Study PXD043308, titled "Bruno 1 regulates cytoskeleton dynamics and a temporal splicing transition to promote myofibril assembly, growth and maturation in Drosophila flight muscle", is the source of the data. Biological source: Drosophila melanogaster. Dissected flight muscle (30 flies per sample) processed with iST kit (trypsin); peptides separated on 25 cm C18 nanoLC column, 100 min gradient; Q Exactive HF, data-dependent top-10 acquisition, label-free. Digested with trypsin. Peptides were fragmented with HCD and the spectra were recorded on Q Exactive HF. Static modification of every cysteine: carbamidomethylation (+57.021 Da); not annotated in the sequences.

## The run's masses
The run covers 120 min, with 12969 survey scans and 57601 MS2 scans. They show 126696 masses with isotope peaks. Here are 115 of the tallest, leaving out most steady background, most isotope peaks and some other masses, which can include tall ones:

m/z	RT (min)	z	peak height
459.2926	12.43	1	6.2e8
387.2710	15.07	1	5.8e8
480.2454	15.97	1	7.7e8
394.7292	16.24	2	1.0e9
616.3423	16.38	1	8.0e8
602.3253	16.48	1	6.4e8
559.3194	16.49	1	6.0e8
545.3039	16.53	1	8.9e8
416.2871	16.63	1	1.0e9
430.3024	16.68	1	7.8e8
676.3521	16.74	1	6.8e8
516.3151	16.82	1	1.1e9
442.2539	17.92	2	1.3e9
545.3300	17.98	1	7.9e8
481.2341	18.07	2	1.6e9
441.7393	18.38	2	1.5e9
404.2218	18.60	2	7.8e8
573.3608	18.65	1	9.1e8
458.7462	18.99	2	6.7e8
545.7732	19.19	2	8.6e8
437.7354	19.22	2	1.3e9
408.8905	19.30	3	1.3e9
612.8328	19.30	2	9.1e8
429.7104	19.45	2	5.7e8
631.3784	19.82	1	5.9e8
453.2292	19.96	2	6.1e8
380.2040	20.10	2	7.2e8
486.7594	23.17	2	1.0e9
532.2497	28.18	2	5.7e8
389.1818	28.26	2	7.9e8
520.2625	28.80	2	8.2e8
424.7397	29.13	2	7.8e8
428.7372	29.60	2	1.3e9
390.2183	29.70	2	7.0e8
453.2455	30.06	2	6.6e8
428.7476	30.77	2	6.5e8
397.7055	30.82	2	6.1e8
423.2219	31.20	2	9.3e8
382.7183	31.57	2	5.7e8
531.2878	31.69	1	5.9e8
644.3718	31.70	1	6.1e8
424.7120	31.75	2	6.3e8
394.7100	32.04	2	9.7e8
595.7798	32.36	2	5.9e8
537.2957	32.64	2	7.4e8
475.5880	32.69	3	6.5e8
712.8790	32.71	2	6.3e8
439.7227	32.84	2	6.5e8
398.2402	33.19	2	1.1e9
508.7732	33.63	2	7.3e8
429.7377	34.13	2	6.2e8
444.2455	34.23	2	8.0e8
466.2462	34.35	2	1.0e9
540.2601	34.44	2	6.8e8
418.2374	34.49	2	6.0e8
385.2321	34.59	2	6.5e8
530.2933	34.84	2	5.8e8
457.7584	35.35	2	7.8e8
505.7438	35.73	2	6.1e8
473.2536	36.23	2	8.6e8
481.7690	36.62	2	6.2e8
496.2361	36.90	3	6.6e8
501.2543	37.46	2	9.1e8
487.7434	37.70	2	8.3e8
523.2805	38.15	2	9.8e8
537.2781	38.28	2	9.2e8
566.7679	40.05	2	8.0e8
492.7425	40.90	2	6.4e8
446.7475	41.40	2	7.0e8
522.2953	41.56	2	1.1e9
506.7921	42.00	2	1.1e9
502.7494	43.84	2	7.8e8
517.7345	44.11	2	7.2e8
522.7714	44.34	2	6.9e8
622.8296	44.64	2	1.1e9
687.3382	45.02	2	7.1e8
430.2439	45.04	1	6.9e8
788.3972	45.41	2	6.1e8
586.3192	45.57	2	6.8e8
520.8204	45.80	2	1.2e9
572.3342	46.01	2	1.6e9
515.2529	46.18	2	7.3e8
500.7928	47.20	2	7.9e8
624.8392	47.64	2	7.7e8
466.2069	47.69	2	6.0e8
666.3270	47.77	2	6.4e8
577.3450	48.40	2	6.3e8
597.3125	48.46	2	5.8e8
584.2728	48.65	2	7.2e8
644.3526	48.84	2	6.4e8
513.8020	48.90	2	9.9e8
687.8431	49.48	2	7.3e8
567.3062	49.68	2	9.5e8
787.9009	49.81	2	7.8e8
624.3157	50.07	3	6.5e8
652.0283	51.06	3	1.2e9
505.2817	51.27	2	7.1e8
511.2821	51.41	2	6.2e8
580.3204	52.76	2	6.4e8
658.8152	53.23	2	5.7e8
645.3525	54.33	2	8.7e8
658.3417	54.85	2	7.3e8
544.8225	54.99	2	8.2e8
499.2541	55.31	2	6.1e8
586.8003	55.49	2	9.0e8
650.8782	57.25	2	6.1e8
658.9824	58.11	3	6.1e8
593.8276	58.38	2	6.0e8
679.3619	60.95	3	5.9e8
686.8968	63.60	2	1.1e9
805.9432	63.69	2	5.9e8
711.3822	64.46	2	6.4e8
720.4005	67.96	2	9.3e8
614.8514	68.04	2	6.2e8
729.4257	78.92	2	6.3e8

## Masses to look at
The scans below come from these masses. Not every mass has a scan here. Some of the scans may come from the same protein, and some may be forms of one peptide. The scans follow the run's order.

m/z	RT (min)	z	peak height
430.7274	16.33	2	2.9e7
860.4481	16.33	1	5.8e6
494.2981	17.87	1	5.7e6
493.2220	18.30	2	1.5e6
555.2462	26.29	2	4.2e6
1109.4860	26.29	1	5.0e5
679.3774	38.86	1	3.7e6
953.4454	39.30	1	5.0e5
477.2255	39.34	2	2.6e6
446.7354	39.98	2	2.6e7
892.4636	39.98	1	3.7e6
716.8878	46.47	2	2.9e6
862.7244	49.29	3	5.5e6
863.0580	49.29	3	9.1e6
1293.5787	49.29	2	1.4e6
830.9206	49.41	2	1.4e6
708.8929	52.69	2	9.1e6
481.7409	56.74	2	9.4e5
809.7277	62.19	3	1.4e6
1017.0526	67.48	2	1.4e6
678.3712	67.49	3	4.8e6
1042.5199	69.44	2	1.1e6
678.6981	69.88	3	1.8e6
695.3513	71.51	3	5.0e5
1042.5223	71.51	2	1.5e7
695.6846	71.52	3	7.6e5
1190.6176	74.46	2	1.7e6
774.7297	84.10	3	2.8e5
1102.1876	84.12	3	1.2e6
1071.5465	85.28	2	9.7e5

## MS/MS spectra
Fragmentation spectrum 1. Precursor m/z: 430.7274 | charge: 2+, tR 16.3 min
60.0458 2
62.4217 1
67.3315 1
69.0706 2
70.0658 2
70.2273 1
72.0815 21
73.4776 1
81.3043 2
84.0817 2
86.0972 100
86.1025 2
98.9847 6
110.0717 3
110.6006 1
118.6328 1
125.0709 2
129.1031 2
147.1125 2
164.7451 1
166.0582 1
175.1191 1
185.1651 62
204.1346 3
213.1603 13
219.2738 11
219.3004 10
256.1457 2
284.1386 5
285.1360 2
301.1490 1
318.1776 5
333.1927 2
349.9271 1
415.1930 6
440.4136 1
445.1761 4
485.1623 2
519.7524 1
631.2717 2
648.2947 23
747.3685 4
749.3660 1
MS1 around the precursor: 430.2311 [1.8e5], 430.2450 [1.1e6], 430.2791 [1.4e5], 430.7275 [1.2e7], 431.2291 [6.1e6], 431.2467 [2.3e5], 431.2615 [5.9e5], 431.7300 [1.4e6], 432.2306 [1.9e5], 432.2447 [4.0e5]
Fragment assignments: 147.1125: y1; 204.1346: y2; 318.1776: y3; 648.2947: y6; 747.3685: y7; 213.1603: b2; 129.1031: y1-H2O; 301.1490: y3-NH3; 415.1930: y4-NH3; 631.2717: y6-NH3; 185.1651: a2; 60.0458: imm S; 72.0815: imm V; 84.0817: imm K-NH3; 86.0972: imm L/I
Putative peptide: IVSENNGK [strong, 95%]

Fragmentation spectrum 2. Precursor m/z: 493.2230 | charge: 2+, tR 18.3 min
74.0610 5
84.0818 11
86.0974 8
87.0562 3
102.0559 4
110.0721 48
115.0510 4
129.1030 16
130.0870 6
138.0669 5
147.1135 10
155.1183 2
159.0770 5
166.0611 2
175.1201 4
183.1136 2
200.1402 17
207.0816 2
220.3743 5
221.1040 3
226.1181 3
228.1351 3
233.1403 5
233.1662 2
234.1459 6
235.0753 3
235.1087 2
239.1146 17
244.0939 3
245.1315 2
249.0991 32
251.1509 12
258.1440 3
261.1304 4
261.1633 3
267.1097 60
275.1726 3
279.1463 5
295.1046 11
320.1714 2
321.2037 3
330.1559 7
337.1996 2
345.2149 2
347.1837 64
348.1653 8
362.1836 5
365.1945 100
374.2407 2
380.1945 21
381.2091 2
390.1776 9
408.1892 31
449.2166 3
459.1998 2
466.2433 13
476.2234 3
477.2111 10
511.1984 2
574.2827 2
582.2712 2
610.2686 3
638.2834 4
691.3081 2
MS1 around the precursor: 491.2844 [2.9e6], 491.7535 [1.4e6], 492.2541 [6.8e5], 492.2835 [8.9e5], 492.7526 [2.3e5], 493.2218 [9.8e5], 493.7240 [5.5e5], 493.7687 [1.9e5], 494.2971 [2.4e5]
Fragment assignments: 147.1135: y1; 275.1726: y2; 638.2834: y5; 235.0753: b2; 129.1030: y1-H2O; 130.0870: y1-NH3; 258.1440: y2-NH3; 574.2827: y5-CH4SO; 207.0816: a2; 74.0610: imm T; 84.0818: imm K-NH3; 86.0974: imm L/I
Putative peptide: M(ox)SLTM(ox)DQK [strong, 90%]

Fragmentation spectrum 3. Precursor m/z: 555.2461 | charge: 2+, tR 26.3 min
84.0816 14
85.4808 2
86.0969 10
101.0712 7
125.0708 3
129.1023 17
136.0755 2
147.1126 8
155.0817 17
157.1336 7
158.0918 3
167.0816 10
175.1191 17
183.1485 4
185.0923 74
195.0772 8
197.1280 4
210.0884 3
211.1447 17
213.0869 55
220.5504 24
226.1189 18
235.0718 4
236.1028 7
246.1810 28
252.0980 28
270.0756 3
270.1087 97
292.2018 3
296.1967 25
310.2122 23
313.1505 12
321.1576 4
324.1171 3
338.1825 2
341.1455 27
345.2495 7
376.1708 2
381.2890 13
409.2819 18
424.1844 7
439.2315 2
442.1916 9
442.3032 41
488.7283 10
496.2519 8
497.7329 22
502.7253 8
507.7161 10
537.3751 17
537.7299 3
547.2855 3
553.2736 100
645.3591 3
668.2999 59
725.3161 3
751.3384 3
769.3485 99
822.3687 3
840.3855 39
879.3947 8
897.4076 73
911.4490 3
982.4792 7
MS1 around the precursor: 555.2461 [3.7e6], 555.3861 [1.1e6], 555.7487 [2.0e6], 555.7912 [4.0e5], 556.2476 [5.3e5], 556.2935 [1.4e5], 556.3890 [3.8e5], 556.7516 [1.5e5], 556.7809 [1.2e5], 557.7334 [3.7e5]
Fragment assignments: 175.1191: y1; 338.1825: y2; 439.2315: y3; 496.2519: y4; 553.2736: y5; 668.2999: y6; 769.3485: y7; 840.3855: y8; 897.4076: y9; 497.7329: y10++; 213.0869: b2; 270.1087: b3; 341.1455: b4; 442.1916: b5; 158.0918: y1-NH3; 321.1576: y2-NH3; 751.3384: y7-H2O; 376.1708: y7-H2O++; 822.3687: y8-H2O; 879.3947: y9-H2O; 488.7283: y10-H2O++; 195.0772: b2-H2O; 252.0980: b3-H2O; 424.1844: b5-H2O; 185.0923: a2; 313.1505: a4; 155.0817: int(PG); 226.1189: int(PGA); 136.0755: imm Y
Putative peptide: DPGATDGGTYR [very strong, 99%]

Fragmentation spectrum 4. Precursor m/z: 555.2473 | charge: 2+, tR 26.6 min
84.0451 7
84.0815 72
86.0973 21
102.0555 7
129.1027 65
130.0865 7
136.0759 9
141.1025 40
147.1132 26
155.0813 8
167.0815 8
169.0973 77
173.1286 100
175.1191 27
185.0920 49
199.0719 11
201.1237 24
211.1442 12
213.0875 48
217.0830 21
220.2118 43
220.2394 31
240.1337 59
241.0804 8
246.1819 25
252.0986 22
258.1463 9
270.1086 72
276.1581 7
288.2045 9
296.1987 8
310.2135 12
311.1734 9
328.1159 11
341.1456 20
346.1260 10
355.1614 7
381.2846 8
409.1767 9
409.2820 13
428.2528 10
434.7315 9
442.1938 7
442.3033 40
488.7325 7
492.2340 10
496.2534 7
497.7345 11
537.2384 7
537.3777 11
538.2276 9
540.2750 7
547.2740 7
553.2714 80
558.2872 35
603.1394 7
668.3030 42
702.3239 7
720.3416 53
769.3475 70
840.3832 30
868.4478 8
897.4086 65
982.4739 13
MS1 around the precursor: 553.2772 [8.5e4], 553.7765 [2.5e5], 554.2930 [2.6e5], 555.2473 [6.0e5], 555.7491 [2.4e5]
Same precursor as scan 3 and at about the same time. The peaks in common include scan 3's y1, y4, y5, y6, y7, y8, y9 and y10++.
Fragment assignments: 175.1191: y1; 496.2534: y4; 553.2714: y5; 668.3030: y6; 769.3475: y7; 840.3832: y8; 897.4086: y9; 497.7345: y10++; 213.0875: b2; 270.1086: b3; 341.1456: b4; 442.1938: b5; 488.7325: y10-H2O++; 252.0986: b3-H2O; 185.0920: a2; 136.0759: imm Y
Putative peptide: DPGATDGGTYR [very strong, 99%]

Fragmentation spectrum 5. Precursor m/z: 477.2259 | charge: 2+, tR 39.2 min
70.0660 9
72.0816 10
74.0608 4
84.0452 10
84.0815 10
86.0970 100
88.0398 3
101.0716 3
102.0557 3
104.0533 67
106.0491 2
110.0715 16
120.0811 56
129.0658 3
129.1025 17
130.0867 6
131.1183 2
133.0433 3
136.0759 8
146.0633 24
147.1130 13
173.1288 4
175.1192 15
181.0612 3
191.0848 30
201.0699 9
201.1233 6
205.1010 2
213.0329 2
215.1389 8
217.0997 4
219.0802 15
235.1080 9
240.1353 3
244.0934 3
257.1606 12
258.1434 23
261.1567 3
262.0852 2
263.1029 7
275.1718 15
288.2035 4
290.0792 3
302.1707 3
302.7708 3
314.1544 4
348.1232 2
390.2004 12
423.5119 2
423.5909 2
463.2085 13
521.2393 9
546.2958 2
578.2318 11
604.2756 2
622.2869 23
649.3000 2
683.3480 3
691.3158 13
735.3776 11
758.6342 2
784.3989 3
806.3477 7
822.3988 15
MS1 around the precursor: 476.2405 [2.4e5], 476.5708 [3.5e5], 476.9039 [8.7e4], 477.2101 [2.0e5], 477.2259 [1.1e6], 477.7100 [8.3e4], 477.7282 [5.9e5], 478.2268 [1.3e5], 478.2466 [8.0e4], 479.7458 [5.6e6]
Fragment assignments: 147.1130: y1; 275.1718: y2; 390.2004: y3; 521.2393: y4; 622.2869: y5; 735.3776: y6; 822.3988: y7; 219.0802: b2; 129.1025: y1-H2O; 130.0867: y1-NH3; 257.1606: y2-H2O; 258.1434: y2-NH3; 604.2756: y5-H2O; 201.0699: b2-H2O; 314.1544: b3-H2O; 191.0848: a2; 173.1288: int(SL-CO); 201.1233: int(SL); 215.1389: int(LT); 244.0934: int(DQ); 302.1707: int(SLT); 348.1232: int(TMD); 74.0608: imm T; 84.0452: imm Q-NH3; 84.0815: imm K-NH3; 86.0970: imm L/I; 88.0398: imm D; 101.0716: imm Q; 104.0533: imm M
Putative peptide: MSLTMDQK [very strong, 99%]

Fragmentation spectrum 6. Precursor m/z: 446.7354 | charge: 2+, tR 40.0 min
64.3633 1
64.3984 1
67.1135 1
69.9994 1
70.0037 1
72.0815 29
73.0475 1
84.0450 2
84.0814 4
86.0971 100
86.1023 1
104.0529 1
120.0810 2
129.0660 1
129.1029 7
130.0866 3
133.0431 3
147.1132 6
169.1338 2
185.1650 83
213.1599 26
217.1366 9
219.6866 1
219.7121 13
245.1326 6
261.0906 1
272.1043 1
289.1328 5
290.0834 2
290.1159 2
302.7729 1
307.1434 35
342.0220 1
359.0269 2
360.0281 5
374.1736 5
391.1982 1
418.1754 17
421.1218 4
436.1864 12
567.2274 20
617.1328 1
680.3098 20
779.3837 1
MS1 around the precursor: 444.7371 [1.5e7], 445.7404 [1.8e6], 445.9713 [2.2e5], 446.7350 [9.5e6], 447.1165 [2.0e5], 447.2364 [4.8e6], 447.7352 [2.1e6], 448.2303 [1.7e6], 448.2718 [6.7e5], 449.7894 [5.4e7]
Fragment assignments: 147.1132: y1; 307.1434: y2; 436.1864: y3; 567.2274: y4; 680.3098: y5; 779.3837: y6; 213.1599: b2; 129.1029: y1-H2O; 130.0866: y1-NH3; 289.1328: y2-H2O; 290.1159: y2-NH3; 418.1754: y3-H2O; 185.1650: a2; 217.1366: int(IM-CO); 245.1326: int(IM); 261.0906: int(ME); 290.0834: int(EC); 374.1736: int(IME); 421.1218: int(MEC); 72.0815: imm V; 84.0450: imm E-H2O; 84.0814: imm K-NH3; 86.0971: imm L/I; 104.0529: imm M; 133.0431: imm C(cam)
Putative peptide: LVIMECK [very strong, 99%]

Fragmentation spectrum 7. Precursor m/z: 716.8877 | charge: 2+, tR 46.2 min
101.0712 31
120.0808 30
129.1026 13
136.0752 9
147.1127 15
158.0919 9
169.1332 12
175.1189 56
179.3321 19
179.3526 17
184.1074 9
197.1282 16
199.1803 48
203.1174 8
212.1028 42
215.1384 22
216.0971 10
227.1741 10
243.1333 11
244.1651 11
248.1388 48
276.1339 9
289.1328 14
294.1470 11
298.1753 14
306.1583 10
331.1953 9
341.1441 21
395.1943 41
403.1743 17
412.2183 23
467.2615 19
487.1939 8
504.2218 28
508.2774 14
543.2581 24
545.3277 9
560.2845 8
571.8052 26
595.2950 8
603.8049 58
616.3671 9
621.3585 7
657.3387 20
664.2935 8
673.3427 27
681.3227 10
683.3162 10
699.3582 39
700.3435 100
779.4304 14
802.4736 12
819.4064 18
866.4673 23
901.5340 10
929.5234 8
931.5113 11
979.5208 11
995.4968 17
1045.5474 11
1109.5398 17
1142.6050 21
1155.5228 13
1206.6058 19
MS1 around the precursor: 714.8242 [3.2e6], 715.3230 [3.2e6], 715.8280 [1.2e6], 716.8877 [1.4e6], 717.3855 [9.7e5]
Fragment assignments: 147.1127: y1; 294.1470: y2; 395.1943: y3; 508.2774: y4; 621.3585: y5; 779.4304: y7; 866.4673: y8; 995.4968: y9; 1109.5398: y10; 1206.6058: y11; 603.8049: y11++; 227.1741: b2; 129.1026: y1-H2O; 276.1339: y2-H2O; 331.1953: y3-CH4SO; 931.5113: y9-CH4SO; 1045.5474: y10-CH4SO; 1142.6050: y11-CH4SO; 571.8052: y11-CH4SO++; 595.2950: y11-NH3++; 199.1803: a2; 341.1441: int(PNE)
Putative peptide: IIPNESGTLITM(ox)K [very strong, 99%]

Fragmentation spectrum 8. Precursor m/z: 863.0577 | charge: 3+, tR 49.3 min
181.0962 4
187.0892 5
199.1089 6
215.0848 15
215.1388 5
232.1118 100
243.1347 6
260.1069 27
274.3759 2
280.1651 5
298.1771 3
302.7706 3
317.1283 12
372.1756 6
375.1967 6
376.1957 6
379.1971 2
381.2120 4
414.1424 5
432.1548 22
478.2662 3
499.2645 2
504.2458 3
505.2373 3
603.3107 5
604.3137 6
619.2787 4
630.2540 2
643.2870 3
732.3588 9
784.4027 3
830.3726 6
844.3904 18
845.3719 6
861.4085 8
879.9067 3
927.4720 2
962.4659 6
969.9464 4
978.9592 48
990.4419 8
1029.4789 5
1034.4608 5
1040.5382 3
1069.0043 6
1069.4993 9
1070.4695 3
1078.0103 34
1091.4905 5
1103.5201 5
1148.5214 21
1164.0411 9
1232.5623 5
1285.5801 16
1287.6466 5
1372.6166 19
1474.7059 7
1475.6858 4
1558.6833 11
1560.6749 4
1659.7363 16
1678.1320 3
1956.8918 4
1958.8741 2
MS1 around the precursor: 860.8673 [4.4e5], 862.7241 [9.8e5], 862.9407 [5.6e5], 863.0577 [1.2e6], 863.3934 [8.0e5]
Fragment assignments: 376.1957: y3; 505.2373: y4; 619.2787: y5; 732.3588: y6; 861.4085: y7; 962.4659: y8; 1091.4905: y9; 1148.5214: y10; 1285.5801: y11; 643.2870: y11++; 1372.6166: y12; 1558.6833: y13; 1659.7363: y14; 830.3726: y14++; 879.9067: y15++; 1956.8918: y17; 978.9592: y17++; 1029.4789: y18++; 1078.0103: y19++; 1164.0411: y21++; 260.1069: b2; 317.1283: b3; 432.1548: b4; 630.2540: b6; 844.3904: y7-NH3; 969.9464: y17-H2O++; 1069.0043: y19-H2O++; 1069.4993: y19-NH3++; 414.1424: b4-H2O; 232.1118: a2; 181.0962: int(PT-H2O); 199.1089: int(PT); 215.1388: int(EL-CO); 243.1347: int(EL); 280.1651: int(PTV-H2O); 298.1771: int(PTV)
Putative peptide: CVGDPTPTVTWSHGETELNESNR as its M+1 isotope [very strong, 99%]

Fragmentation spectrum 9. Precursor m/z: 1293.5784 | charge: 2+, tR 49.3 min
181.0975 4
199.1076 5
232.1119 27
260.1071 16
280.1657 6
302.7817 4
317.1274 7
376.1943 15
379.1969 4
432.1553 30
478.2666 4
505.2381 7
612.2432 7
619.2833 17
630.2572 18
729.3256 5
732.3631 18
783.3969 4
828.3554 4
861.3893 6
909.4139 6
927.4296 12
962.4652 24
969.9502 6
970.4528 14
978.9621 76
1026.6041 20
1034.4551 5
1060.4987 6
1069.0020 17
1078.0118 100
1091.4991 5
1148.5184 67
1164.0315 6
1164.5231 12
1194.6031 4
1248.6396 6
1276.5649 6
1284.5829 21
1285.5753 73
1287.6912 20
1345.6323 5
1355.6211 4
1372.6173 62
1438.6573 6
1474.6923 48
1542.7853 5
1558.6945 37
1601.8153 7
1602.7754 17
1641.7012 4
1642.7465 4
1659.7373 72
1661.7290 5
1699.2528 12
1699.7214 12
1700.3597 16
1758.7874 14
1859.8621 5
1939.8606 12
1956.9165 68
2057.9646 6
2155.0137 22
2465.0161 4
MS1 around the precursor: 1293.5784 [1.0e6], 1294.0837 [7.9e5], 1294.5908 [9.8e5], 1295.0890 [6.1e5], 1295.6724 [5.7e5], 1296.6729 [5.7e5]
Fragment assignments: 376.1943: y3; 505.2381: y4; 619.2833: y5; 732.3631: y6; 962.4652: y8; 1091.4991: y9; 1148.5184: y10; 1285.5753: y11; 1372.6173: y12; 1558.6945: y13; 1659.7373: y14; 1758.7874: y15; 1859.8621: y16; 1956.9165: y17; 978.9621: y17++; 2057.9646: y18; 2155.0137: y19; 1078.0118: y19++; 1164.0315: y21++; 260.1071: b2; 317.1274: b3; 432.1553: b4; 630.2572: b6; 828.3554: b8; 927.4296: b9; 1438.6573: b13; 1641.7012: y14-H2O; 1939.8606: y17-NH3; 969.9502: y17-H2O++; 970.4528: y17-NH3++; 1069.0020: y19-H2O++; 612.2432: b6-H2O; 909.4139: b9-H2O; 232.1119: a2; 1284.5829: precursor-H2O++; 181.0975: int(PT-H2O); 199.1076: int(PT); 1164.5231: y21++ 13C
Putative peptide: CVGDPTPTVTWSHGETELNESNR [very strong, 99%]

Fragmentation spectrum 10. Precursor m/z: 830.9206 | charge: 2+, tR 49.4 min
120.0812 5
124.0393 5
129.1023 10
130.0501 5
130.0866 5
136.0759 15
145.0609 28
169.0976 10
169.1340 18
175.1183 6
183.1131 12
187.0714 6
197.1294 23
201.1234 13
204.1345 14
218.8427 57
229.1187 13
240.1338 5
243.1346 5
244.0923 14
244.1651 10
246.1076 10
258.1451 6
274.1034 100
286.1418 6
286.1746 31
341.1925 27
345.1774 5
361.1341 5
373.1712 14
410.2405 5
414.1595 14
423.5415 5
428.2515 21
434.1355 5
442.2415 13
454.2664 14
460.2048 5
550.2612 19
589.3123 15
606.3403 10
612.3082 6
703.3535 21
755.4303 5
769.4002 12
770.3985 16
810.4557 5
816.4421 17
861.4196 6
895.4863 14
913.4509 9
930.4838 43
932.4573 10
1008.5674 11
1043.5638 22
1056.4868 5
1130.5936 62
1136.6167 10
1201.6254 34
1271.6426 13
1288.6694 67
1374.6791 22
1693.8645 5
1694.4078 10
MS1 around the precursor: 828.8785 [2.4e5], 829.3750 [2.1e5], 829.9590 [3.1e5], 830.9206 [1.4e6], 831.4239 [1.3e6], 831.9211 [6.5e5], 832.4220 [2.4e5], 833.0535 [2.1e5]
Fragment assignments: 204.1345: y2; 341.1925: y3; 442.2415: y4; 589.3123: y5; 703.3535: y6; 816.4421: y7; 930.4838: y8; 1043.5638: y9; 1130.5936: y10; 1201.6254: y11; 1288.6694: y12; 145.0609: b2; 274.1034: b3; 373.1712: b4; 460.2048: b5; 129.1023: y1-H2O; 130.0866: y1-NH3; 913.4509: y8-NH3; 1271.6426: y12-NH3; 246.1076: a3; 345.1774: a4; 183.1131: int(SI-H2O); 187.0714: int(GE); 201.1234: int(SI); 229.1187: int(EV); 240.1338: int(VSA-H2O); 258.1451: int(VSA); 286.1418: int(GEV); 428.2515: int(SINL); 120.0812: imm F
Putative peptide: SGEVSASINLNFTHGK [very strong, 99%]

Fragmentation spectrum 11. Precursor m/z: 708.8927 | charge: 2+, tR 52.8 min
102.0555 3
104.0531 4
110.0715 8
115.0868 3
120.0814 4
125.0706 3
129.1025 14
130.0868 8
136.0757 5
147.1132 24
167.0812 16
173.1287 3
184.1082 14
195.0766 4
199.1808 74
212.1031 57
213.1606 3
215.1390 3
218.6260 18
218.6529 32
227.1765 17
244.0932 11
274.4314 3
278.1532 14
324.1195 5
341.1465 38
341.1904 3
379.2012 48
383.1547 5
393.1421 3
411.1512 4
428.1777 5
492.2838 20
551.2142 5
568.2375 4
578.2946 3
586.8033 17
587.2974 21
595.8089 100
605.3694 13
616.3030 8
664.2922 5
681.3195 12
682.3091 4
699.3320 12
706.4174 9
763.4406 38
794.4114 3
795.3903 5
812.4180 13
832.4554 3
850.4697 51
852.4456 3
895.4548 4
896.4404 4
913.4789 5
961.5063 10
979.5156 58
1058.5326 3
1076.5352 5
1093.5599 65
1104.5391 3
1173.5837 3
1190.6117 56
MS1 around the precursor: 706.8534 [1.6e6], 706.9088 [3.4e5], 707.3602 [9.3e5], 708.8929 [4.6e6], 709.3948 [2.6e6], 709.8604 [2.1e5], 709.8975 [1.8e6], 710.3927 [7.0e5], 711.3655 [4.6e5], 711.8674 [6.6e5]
Compared with scan 7, the neutral mass is about 15.99 Da lighter. Recurring here: scan 7's b2 and y1. Moved by the same mass: scan 7's y2 to 278.1532, y3 to 379.2012, y4 to 492.2838, y5 to 605.3694, y7 to 763.4406.
Fragment assignments: 147.1132: y1; 278.1532: y2; 379.2012: y3; 492.2838: y4; 605.3694: y5; 706.4174: y6; 763.4406: y7; 850.4697: y8; 979.5156: y9; 1093.5599: y10; 1190.6117: y11; 595.8089: y11++; 227.1765: b2; 812.4180: b8; 129.1025: y1-H2O; 130.0868: y1-NH3; 832.4554: y8-H2O; 961.5063: y9-H2O; 1076.5352: y10-NH3; 1173.5837: y11-NH3; 586.8033: y11-H2O++; 587.2974: y11-NH3++; 794.4114: b8-H2O; 795.3903: b8-NH3; 199.1808: a2; 184.1082: int(PN-CO); 212.1031: int(PN); 215.1390: int(TL); 244.0932: int(NE); 341.1465: int(PNE); 428.1777: int(PNES); 102.0555: imm E; 104.0531: imm M
Putative peptide: IIPNESGTLITMK [very strong, 99%]

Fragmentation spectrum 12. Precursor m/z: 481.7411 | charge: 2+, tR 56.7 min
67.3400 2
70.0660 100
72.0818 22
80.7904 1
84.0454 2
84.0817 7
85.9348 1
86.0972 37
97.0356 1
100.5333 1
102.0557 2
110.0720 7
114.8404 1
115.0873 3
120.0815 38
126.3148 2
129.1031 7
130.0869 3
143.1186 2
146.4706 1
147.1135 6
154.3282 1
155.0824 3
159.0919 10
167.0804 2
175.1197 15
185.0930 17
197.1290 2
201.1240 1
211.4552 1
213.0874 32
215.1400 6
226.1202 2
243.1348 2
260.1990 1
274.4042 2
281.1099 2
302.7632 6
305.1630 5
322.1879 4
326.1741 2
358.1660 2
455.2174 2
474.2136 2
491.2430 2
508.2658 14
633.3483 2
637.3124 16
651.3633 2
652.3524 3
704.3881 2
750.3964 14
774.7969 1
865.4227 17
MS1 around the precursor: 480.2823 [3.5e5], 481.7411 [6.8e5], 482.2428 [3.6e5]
Fragment assignments: 175.1197: y1; 322.1879: y2; 508.2658: y3; 637.3124: y4; 750.3964: y5; 865.4227: y6; 213.0874: b2; 326.1741: b3; 455.2174: b4; 305.1630: y2-NH3; 491.2430: y3-NH3; 185.0930: a2; 215.1400: int(IE-CO); 243.1348: int(IE); 70.0660: imm P; 84.0454: imm E-H2O; 86.0972: imm L/I; 102.0557: imm E; 120.0815: imm F; 159.0919: imm W
Putative peptide: PDIEWFR [very strong, 99%]

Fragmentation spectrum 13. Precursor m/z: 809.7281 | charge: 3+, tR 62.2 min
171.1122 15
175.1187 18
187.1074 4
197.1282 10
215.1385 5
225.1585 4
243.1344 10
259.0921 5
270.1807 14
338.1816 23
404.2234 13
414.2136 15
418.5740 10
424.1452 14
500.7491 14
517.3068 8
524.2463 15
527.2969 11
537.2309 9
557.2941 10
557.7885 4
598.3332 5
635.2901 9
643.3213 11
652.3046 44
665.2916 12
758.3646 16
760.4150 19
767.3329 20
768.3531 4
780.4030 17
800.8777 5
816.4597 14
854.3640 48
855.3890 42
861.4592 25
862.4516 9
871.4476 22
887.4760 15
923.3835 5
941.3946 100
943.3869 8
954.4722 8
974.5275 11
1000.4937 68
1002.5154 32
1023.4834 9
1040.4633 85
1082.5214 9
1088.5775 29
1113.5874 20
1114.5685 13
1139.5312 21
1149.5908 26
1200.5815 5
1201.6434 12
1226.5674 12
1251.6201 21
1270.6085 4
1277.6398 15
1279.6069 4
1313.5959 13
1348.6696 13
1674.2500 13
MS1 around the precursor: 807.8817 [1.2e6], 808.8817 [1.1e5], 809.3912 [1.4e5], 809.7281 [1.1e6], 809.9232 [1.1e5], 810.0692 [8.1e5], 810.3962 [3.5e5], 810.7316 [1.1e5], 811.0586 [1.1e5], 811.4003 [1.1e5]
Fragment assignments: 175.1187: y1; 338.1816: y2; 524.2463: y4; 652.3046: y5; 767.3329: y6; 854.3640: y7; 941.3946: y8; 1040.4633: y9; 1139.5312: y10; 1226.5674: y11; 1313.5959: y12; 414.2136: b3; 527.2969: b4; 598.3332: b5; 758.3646: b6; 871.4476: b7; 1000.4937: b8; 500.7491: b8++; 557.2941: b9++; 923.3835: y8-H2O; 187.1074: int(SV); 215.1385: int(LE-CO); 243.1344: int(LE)
Putative peptide: LYHIACLEISSVVSSDQGEYR as its M+1 isotope [very strong, 99%]

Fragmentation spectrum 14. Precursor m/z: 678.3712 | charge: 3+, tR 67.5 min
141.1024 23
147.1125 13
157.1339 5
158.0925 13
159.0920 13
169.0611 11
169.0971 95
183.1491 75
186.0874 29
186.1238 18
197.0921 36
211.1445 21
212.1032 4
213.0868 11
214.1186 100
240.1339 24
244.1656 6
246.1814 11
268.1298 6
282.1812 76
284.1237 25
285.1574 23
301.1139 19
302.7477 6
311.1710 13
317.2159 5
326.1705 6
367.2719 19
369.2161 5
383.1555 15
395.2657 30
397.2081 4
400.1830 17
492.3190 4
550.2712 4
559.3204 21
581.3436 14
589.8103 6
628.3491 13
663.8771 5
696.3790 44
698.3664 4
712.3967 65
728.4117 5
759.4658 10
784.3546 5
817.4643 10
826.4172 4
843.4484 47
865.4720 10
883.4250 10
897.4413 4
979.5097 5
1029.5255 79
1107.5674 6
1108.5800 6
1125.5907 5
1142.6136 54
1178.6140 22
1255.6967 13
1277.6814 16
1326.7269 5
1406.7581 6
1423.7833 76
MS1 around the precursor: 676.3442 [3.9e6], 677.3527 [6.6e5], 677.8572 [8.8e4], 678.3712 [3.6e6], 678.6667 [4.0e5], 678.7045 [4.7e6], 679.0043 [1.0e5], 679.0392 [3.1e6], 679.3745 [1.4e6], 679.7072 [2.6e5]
Fragment assignments: 147.1125: y1; 246.1814: y2; 317.2159: y3; 559.3204: y6; 696.3790: y7; 843.4484: y8; 1029.5255: y9; 1142.6136: y10; 1255.6967: y11; 628.3491: y11++; 1326.7269: y12; 1423.7833: y13; 712.3967: y13++; 817.4643: y15++; 214.1186: b2; 285.1574: b3; 400.1830: b4; 826.4172: y8-NH3; 1125.5907: y10-NH3; 1406.7581: y13-NH3; 197.0921: b2-NH3; 268.1298: b3-NH3; 383.1555: b4-NH3; 186.1238: a2; 141.1024: int(PA-CO); 158.0925: int(NA-CO); 169.0971: int(PA); 183.1491: int(PI-CO); 186.0874: int(NA); 211.1445: int(PI); 213.0868: int(DP); 282.1812: int(IPA); 284.1237: int(ADP); 301.1139: int(NAD); 326.1705: int(DPI); 395.2657: int(IPAI); 397.2081: int(ADPI); 492.3190: int(PIPAI); 581.3436: int(PAIIW); 728.4117: int(PAIIWF); 159.0920: imm W
Putative peptide: VNADPIPAIIWFHNGAAVK [very strong, 99%]

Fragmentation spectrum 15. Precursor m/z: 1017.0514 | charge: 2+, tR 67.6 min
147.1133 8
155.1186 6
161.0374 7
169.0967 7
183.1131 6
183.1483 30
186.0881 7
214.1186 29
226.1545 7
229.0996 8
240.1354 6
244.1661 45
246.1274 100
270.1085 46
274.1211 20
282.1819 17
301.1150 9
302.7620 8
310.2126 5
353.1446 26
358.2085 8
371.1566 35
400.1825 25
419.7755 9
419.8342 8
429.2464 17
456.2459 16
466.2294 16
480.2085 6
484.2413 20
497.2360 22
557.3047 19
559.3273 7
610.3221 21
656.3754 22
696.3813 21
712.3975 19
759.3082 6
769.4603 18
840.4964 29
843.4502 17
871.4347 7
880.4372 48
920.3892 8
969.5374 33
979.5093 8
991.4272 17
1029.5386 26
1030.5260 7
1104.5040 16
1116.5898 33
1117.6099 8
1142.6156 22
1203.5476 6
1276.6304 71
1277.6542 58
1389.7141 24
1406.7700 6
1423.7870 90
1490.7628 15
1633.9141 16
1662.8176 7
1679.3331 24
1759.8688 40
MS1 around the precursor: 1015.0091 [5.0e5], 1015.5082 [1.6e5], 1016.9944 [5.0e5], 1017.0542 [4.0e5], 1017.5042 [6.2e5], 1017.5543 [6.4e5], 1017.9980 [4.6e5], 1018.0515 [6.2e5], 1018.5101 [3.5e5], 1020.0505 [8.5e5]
Same neutral mass as scan 14, at another charge and at about the same time. Shared peaks include that scan's y1, y6, y7, y8, y9, y10, y13 and y13++.
Fragment assignments: 147.1133: y1; 559.3273: y6; 696.3813: y7; 843.4502: y8; 1029.5386: y9; 1142.6156: y10; 1423.7870: y13; 712.3975: y13++; 1633.9141: y15; 214.1186: b2; 400.1825: b4; 497.2360: b5; 610.3221: b6; 1406.7700: y13-NH3; 480.2085: b5-NH3; 282.1819: int(IPA); 301.1150: int(NAD)
Putative peptide: VNADPIPAIIWFHNGAAVK [very strong, 99%]

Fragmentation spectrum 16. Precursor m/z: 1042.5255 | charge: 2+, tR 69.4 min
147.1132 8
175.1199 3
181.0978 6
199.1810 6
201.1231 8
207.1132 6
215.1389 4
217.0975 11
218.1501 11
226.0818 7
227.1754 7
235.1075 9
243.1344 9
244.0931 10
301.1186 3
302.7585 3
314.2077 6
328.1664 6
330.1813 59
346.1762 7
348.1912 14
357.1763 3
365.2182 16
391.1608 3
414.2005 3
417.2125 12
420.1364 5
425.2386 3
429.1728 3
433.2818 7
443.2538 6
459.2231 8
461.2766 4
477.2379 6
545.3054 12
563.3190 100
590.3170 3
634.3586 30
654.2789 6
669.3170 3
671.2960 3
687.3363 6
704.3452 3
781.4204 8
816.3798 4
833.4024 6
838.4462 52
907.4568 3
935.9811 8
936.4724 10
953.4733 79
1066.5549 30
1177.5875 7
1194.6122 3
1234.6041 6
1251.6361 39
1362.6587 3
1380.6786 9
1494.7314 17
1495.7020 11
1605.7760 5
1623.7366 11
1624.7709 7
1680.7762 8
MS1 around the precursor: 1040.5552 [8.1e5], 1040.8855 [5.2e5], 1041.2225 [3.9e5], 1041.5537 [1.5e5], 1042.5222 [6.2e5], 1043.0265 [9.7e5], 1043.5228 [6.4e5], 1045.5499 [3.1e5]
Fragment assignments: 147.1132: y1; 218.1501: y2; 365.2182: y3; 563.3190: y5; 634.3586: y6; 781.4204: y7; 838.4462: y8; 953.4733: y9; 477.2379: y9++; 1066.5549: y10; 1194.6122: y11; 1251.6361: y12; 1380.6786: y13; 1494.7314: y14; 235.1075: b2; 348.1912: b3; 461.2766: b4; 590.3170: b5; 833.4024: b7; 201.1231: y2-NH3; 545.3054: y5-H2O; 1177.5875: y11-NH3; 1234.6041: y12-NH3; 1362.6587: y13-H2O; 217.0975: b2-H2O; 330.1813: b3-H2O; 687.3363: b6-NH3; 816.3798: b7-NH3; 207.1132: a2; 433.2818: a4; 199.1810: int(LL-CO); 215.1389: int(LE-CO); 226.0818: int(EN-H2O); 227.1754: int(LL); 243.1344: int(LE); 244.0931: int(EN); 314.2077: int(SLL); 328.1664: int(PTF-H2O); 346.1762: int(PTF); 357.1763: int(LEN); 391.1608: int(DGFA); 414.2005: int(GQID); 417.2125: int(FAPT); 429.1728: int(NEGQ)
Putative peptide: FSLLENEGQIDGFAPTFAK [very strong, 99%]

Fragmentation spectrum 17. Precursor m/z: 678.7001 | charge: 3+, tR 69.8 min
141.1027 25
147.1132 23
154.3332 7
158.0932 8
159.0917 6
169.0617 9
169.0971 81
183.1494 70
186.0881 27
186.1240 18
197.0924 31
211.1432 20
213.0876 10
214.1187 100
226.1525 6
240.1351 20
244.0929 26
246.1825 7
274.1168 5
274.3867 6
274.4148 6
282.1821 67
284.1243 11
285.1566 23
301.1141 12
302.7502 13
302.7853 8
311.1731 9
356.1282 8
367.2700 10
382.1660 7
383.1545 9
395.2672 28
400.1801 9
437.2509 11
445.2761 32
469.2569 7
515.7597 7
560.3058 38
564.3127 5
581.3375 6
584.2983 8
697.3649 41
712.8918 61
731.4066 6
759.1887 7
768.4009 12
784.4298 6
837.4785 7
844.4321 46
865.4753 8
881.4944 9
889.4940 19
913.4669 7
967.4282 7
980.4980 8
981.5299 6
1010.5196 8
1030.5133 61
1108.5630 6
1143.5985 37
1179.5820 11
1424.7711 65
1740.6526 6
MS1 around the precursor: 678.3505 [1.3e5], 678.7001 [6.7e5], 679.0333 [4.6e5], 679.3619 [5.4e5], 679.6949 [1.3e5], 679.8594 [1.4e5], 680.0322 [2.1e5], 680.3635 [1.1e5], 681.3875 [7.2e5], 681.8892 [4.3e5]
Relative to scan 14, the neutral mass is about 0.99 Da heavier. Recurring here: scan 14's b2, b3, b4, y1 and y2. Moved by the same mass: that scan's y6 to 560.3058, y7 to 697.3649, y8 to 844.4321, y9 to 1030.5133, y10 to 1143.5985.
Fragment assignments: 147.1132: y1; 246.1825: y2; 445.2761: y5; 560.3058: y6; 697.3649: y7; 844.4321: y8; 1030.5133: y9; 515.7597: y9++; 1143.5985: y10; 1424.7711: y13; 712.8918: y13++; 214.1187: b2; 285.1566: b3; 400.1801: b4; 197.0924: b2-NH3; 383.1545: b4-NH3; 186.1240: a2; 141.1027: int(PA-CO); 158.0932: int(NA-CO); 169.0971: int(PA); 183.1494: int(PI-CO); 186.0881: int(NA); 211.1432: int(PI); 213.0876: int(DP); 244.0929: int(N(deam)GA); 282.1821: int(IPA); 284.1243: int(ADP); 301.1141: int(NAD); 395.2672: int(IPAI); 584.2983: int(IWFH); 159.0917: imm W
Putative peptide: VNADPIPAIIWFHN(deam)GAAVK [very strong, 99%]

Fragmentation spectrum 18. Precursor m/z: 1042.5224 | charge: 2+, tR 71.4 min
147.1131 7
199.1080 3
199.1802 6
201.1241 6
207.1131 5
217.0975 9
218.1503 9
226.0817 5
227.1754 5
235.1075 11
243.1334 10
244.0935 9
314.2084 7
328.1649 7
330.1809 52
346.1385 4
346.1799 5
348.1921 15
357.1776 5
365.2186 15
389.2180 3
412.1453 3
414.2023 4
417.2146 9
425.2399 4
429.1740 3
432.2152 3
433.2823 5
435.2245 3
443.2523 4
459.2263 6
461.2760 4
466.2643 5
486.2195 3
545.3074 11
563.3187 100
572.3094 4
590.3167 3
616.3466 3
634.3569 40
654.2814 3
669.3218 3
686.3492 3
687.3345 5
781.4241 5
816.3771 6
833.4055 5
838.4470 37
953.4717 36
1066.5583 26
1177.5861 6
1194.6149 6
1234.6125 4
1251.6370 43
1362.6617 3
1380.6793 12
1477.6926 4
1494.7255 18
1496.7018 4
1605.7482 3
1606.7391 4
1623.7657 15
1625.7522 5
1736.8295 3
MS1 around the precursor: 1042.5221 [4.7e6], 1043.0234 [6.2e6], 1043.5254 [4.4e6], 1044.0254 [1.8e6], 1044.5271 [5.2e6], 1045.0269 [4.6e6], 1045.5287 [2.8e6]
Same precursor as scan 16, but 2 min later. Recurring here: that scan's y7, y8, y9, y10, y11, y12, y13 and y14.
Fragment assignments: 147.1131: y1; 218.1503: y2; 365.2186: y3; 466.2643: y4; 563.3187: y5; 634.3569: y6; 781.4241: y7; 838.4470: y8; 953.4717: y9; 1066.5583: y10; 1194.6149: y11; 1251.6370: y12; 1380.6793: y13; 1494.7255: y14; 1623.7657: y15; 235.1075: b2; 348.1921: b3; 461.2760: b4; 590.3167: b5; 833.4055: b7; 201.1241: y2-NH3; 545.3074: y5-H2O; 616.3466: y6-H2O; 1177.5861: y11-NH3; 1234.6125: y12-NH3; 1362.6617: y13-H2O; 1477.6926: y14-NH3; 1605.7482: y15-H2O; 1606.7391: y15-NH3; 217.0975: b2-H2O; 330.1809: b3-H2O; 572.3094: b5-H2O; 686.3492: b6-H2O; 687.3345: b6-NH3; 816.3771: b7-NH3; 207.1131: a2; 433.2823: a4; 199.1080: int(PT); 199.1802: int(LL-CO); 226.0817: int(EN-H2O); 227.1754: int(LL); 243.1334: int(LE); 244.0935: int(EN); 314.2084: int(SLL); 357.1776: int(LEN); 417.2146: int(FAPT); 429.1740: int(NEGQ); 443.2523: int(SLLE); 486.2195: int(LENE)
Putative peptide: FSLLENEGQIDGFAPTFAK [very strong, 99%]

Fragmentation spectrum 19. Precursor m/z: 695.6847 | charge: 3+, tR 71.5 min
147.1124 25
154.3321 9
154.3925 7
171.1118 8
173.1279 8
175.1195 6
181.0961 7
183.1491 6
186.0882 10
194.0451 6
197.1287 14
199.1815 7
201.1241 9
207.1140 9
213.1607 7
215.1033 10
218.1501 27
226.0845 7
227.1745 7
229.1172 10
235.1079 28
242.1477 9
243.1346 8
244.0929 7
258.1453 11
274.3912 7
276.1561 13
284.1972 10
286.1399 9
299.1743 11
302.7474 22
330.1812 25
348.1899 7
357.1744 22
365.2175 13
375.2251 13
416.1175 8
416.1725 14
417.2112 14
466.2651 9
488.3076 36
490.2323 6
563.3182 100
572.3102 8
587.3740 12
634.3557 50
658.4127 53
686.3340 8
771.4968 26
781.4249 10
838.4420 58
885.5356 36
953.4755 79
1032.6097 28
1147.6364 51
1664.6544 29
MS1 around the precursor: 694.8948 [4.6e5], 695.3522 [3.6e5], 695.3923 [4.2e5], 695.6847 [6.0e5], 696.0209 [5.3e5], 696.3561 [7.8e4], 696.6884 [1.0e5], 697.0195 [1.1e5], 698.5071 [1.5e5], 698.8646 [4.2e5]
Fragment assignments: 147.1124: y1; 218.1501: y2; 365.2175: y3; 466.2651: y4; 563.3182: y5; 634.3557: y6; 781.4249: y7; 838.4420: y8; 953.4755: y9; 235.1079: b2; 348.1899: b3; 201.1241: y2-NH3; 330.1812: b3-H2O; 572.3102: b5-H2O; 207.1140: a2; 186.0882: int(GQ); 199.1815: int(LL-CO); 227.1745: int(LL); 229.1172: int(ID); 242.1477: int(QI); 243.1346: int(LE); 244.0929: int(EN); 286.1399: int(IDG); 357.1744: int(LEN); 417.2112: int(FAPT)
Putative peptide: FSLLENEGQIDGFAPTFAK as its M+1 isotope [very strong, 98%]

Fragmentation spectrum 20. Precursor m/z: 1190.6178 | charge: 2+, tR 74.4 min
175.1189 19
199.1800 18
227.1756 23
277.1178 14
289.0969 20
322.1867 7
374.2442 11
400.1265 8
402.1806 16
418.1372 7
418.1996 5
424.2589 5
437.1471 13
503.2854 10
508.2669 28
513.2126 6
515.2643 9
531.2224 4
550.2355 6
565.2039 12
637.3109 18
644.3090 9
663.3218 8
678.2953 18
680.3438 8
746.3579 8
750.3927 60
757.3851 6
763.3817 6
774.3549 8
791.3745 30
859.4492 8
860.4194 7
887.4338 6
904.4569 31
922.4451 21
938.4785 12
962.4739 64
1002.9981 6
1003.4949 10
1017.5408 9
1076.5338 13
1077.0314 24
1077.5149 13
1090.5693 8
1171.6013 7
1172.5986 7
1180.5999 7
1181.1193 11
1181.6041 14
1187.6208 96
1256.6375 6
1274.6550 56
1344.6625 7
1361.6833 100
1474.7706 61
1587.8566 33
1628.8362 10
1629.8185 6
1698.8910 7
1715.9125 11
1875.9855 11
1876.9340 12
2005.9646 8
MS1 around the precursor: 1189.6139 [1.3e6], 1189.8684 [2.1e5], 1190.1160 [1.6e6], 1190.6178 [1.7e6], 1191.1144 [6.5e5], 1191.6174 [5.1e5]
Fragment assignments: 175.1189: y1; 322.1867: y2; 508.2669: y3; 637.3109: y4; 750.3927: y5; 962.4739: y7; 1090.5693: y8; 1187.6208: y9; 1274.6550: y10; 1361.6833: y11; 1474.7706: y12; 1587.8566: y13; 1715.9125: y14; 938.4785: y15++; 1002.9981: y16++; 1076.5338: y17++; 227.1756: b2; 374.2442: b3; 503.2854: b4; 663.3218: b5; 791.3745: b6; 904.4569: b7; 1017.5408: b8; 1628.8362: b14; 1256.6375: y10-H2O; 1344.6625: y11-NH3; 1698.8910: y14-NH3; 774.3549: b6-NH3; 887.4338: b7-NH3; 199.1800: a2; 763.3817: a6; 1180.5999: precursor-H2O++; 277.1178: int(FE); 289.0969: int(CQ); 400.1265: int(ECQ-H2O); 402.1806: int(CQL); 418.1372: int(ECQ); 437.1471: int(FEC); 515.2643: int(CQLL); 531.2224: int(ECQL); 550.2355: int(IFEC); 565.2039: int(FECQ); 1003.4949: y16++ 13C; 1077.0314: y17++ 13C
Putative peptide: LIFECQLLSSPKPDIEWFR as its M+2 isotope [very strong, 99%]

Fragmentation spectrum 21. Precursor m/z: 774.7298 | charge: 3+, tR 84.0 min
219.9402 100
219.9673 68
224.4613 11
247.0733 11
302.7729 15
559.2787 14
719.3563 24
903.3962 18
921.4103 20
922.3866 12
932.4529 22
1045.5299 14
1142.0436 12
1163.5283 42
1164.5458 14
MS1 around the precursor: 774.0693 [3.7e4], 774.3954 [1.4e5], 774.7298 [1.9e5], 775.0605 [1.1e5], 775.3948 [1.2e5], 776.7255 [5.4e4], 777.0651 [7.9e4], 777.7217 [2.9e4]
Fragment assignments: 719.3563: y7; 932.4529: y9; 921.4103: b8; 1163.5283: b10; 1045.5299: y19-NH3++; 903.3962: b8-H2O
Putative peptide: DVHSYFATLEILNVTVEDAGK as its M+1 isotope [weak, 60%]

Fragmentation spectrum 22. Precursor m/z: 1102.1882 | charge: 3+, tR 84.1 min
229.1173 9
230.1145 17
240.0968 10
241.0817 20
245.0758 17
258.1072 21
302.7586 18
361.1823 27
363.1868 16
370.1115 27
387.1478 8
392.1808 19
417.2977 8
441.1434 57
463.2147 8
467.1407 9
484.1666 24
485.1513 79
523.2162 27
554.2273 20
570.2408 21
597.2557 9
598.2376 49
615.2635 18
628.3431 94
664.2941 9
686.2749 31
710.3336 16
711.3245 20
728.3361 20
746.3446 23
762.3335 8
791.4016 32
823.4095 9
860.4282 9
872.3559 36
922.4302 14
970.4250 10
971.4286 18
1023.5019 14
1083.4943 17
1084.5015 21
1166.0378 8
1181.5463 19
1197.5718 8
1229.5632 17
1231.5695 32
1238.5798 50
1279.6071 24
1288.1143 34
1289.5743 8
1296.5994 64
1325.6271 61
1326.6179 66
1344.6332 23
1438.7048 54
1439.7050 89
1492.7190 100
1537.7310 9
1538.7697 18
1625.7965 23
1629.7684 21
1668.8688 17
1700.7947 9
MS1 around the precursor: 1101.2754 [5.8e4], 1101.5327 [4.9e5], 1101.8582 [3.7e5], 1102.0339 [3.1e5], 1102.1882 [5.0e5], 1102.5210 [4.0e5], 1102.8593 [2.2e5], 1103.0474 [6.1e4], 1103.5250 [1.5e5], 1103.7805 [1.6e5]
Fragment assignments: 363.1868: y3; 523.2162: y4; 686.2749: y5; 872.3559: y6; 971.4286: y7; 1084.5015: y8; 1296.5994: y10; 1492.7190: y12; 1629.7684: y13; 1700.7947: y14; 1166.0378: y19++; 1231.5695: y20++; 1288.1143: y21++; 1344.6332: y22++; 258.1072: b2; 387.1478: b3; 615.2635: b5; 728.3361: b6; 1181.5463: y9-H2O; 1279.6071: y21-NH3++; 240.0968: b2-H2O; 241.0817: b2-NH3; 484.1666: b4-H2O; 485.1513: b4-NH3; 597.2557: b5-H2O; 598.2376: b5-NH3; 710.3336: b6-H2O; 711.3245: b6-NH3; 823.4095: b7-H2O; 1083.4943: b9-H2O; 230.1145: a2; 229.1173: int(DL); 245.0758: int(ED)
Putative peptide: QEEDLLIMECVLEAHPVPDIVWYCSEK as its M+2 isotope [very strong, 99%]

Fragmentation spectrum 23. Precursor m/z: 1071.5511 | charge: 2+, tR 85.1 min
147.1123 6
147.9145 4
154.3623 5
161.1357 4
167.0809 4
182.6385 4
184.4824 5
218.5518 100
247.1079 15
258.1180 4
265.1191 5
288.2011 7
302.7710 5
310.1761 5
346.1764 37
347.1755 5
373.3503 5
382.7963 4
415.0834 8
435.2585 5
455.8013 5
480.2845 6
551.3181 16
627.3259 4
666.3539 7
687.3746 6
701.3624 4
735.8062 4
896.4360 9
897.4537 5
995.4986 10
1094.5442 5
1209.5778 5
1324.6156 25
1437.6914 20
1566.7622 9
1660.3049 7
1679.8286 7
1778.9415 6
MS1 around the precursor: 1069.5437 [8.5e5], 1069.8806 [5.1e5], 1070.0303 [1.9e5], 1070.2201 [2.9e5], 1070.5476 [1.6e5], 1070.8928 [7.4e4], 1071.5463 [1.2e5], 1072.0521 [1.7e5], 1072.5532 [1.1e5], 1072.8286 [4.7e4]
Fragment assignments: 147.1123: y1; 310.1761: y2; 480.2845: y4; 551.3181: y5; 666.3539: y6; 896.4360: y8; 995.4986: y9; 1209.5778: y11; 1324.6156: y12; 1437.6914: y13; 1566.7622: y14; 1679.8286: y15; 265.1191: b2; 247.1079: b2-H2O; 346.1764: b3-H2O; 687.3746: b6-H2O
Putative peptide: YTVVLELDDVVETDAGLYK [very strong, 99%]

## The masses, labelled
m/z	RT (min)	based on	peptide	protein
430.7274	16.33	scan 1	IVSENNGK	Bent, isoform I (L0MN91)
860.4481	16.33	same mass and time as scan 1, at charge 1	IVSENNGK	Bent, isoform I (L0MN91)
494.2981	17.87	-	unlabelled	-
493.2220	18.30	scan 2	M(ox)SLTM(ox)DQK	Bent, isoform I (L0MN91)
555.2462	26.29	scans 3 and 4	DPGATDGGTYR	Bent, isoform I (L0MN91)
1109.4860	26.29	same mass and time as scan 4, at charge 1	DPGATDGGTYR	Bent, isoform I (L0MN91)
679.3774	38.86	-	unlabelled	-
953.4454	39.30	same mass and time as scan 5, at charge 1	MSLTMDQK	Bent, isoform I (L0MN91)
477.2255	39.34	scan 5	MSLTMDQK	Bent, isoform I (L0MN91)
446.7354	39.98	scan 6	LVIMECK	Bent, isoform I (L0MN91)
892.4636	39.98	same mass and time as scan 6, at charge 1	LVIMECK	Bent, isoform I (L0MN91)
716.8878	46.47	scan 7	IIPNESGTLITM(ox)K	Bent, isoform I (L0MN91)
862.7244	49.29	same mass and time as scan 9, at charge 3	CVGDPTPTVTWSHGETELNESNR	Bent, isoform I (L0MN91)
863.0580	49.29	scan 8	CVGDPTPTVTWSHGETELNESNR as its M+1 isotope	Bent, isoform I (L0MN91)
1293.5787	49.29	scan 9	CVGDPTPTVTWSHGETELNESNR	Bent, isoform I (L0MN91)
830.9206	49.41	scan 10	SGEVSASINLNFTHGK	Bent, isoform I (L0MN91)
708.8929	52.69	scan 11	IIPNESGTLITMK	Bent, isoform I (L0MN91)
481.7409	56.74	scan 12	PDIEWFR	Bent, isoform I (L0MN91)
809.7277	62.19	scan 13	LYHIACLEISSVVSSDQGEYR as its M+1 isotope	Bent, isoform I (L0MN91)
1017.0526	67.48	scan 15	VNADPIPAIIWFHNGAAVK	Bent, isoform I (L0MN91)
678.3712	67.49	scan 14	VNADPIPAIIWFHNGAAVK	Bent, isoform I (L0MN91)
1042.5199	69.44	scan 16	FSLLENEGQIDGFAPTFAK	Bent, isoform I (L0MN91)
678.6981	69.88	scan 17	VNADPIPAIIWFHN(deam)GAAVK	Bent, isoform I (L0MN91)
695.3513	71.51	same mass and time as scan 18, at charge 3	FSLLENEGQIDGFAPTFAK	Bent, isoform I (L0MN91)
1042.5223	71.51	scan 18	FSLLENEGQIDGFAPTFAK	Bent, isoform I (L0MN91)
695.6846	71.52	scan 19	FSLLENEGQIDGFAPTFAK as its M+1 isotope	Bent, isoform I (L0MN91)
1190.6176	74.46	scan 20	LIFECQLLSSPKPDIEWFR as its M+2 isotope	Bent, isoform I (L0MN91)
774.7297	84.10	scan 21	DVHSYFATLEILNVTVEDAGK as its M+1 isotope (uncertain)	Bent, isoform I (L0MN91), if the peptide is right
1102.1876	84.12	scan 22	QEEDLLIMECVLEAHPVPDIVWYCSEK as its M+2 isotope	Bent, isoform I (L0MN91)
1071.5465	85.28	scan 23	YTVVLELDDVVETDAGLYK	Bent, isoform I (L0MN91)

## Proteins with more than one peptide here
- Scans 1, 2, 3, 4, 5, 6, 7, 8, 9, 10, 11, 12, 13, 14, 15, 16, 17, 18, 19, 20, 22 and 23: 14 peptides of Bent, isoform I (bt, L0MN91). These scans cover residues 26-44, 67-85, 92-126, 145-163, 254-276, 279-307, 348-374, 449-461, 507-517 and 554-568 of its 8866 residues. Scan 21 may belong here too.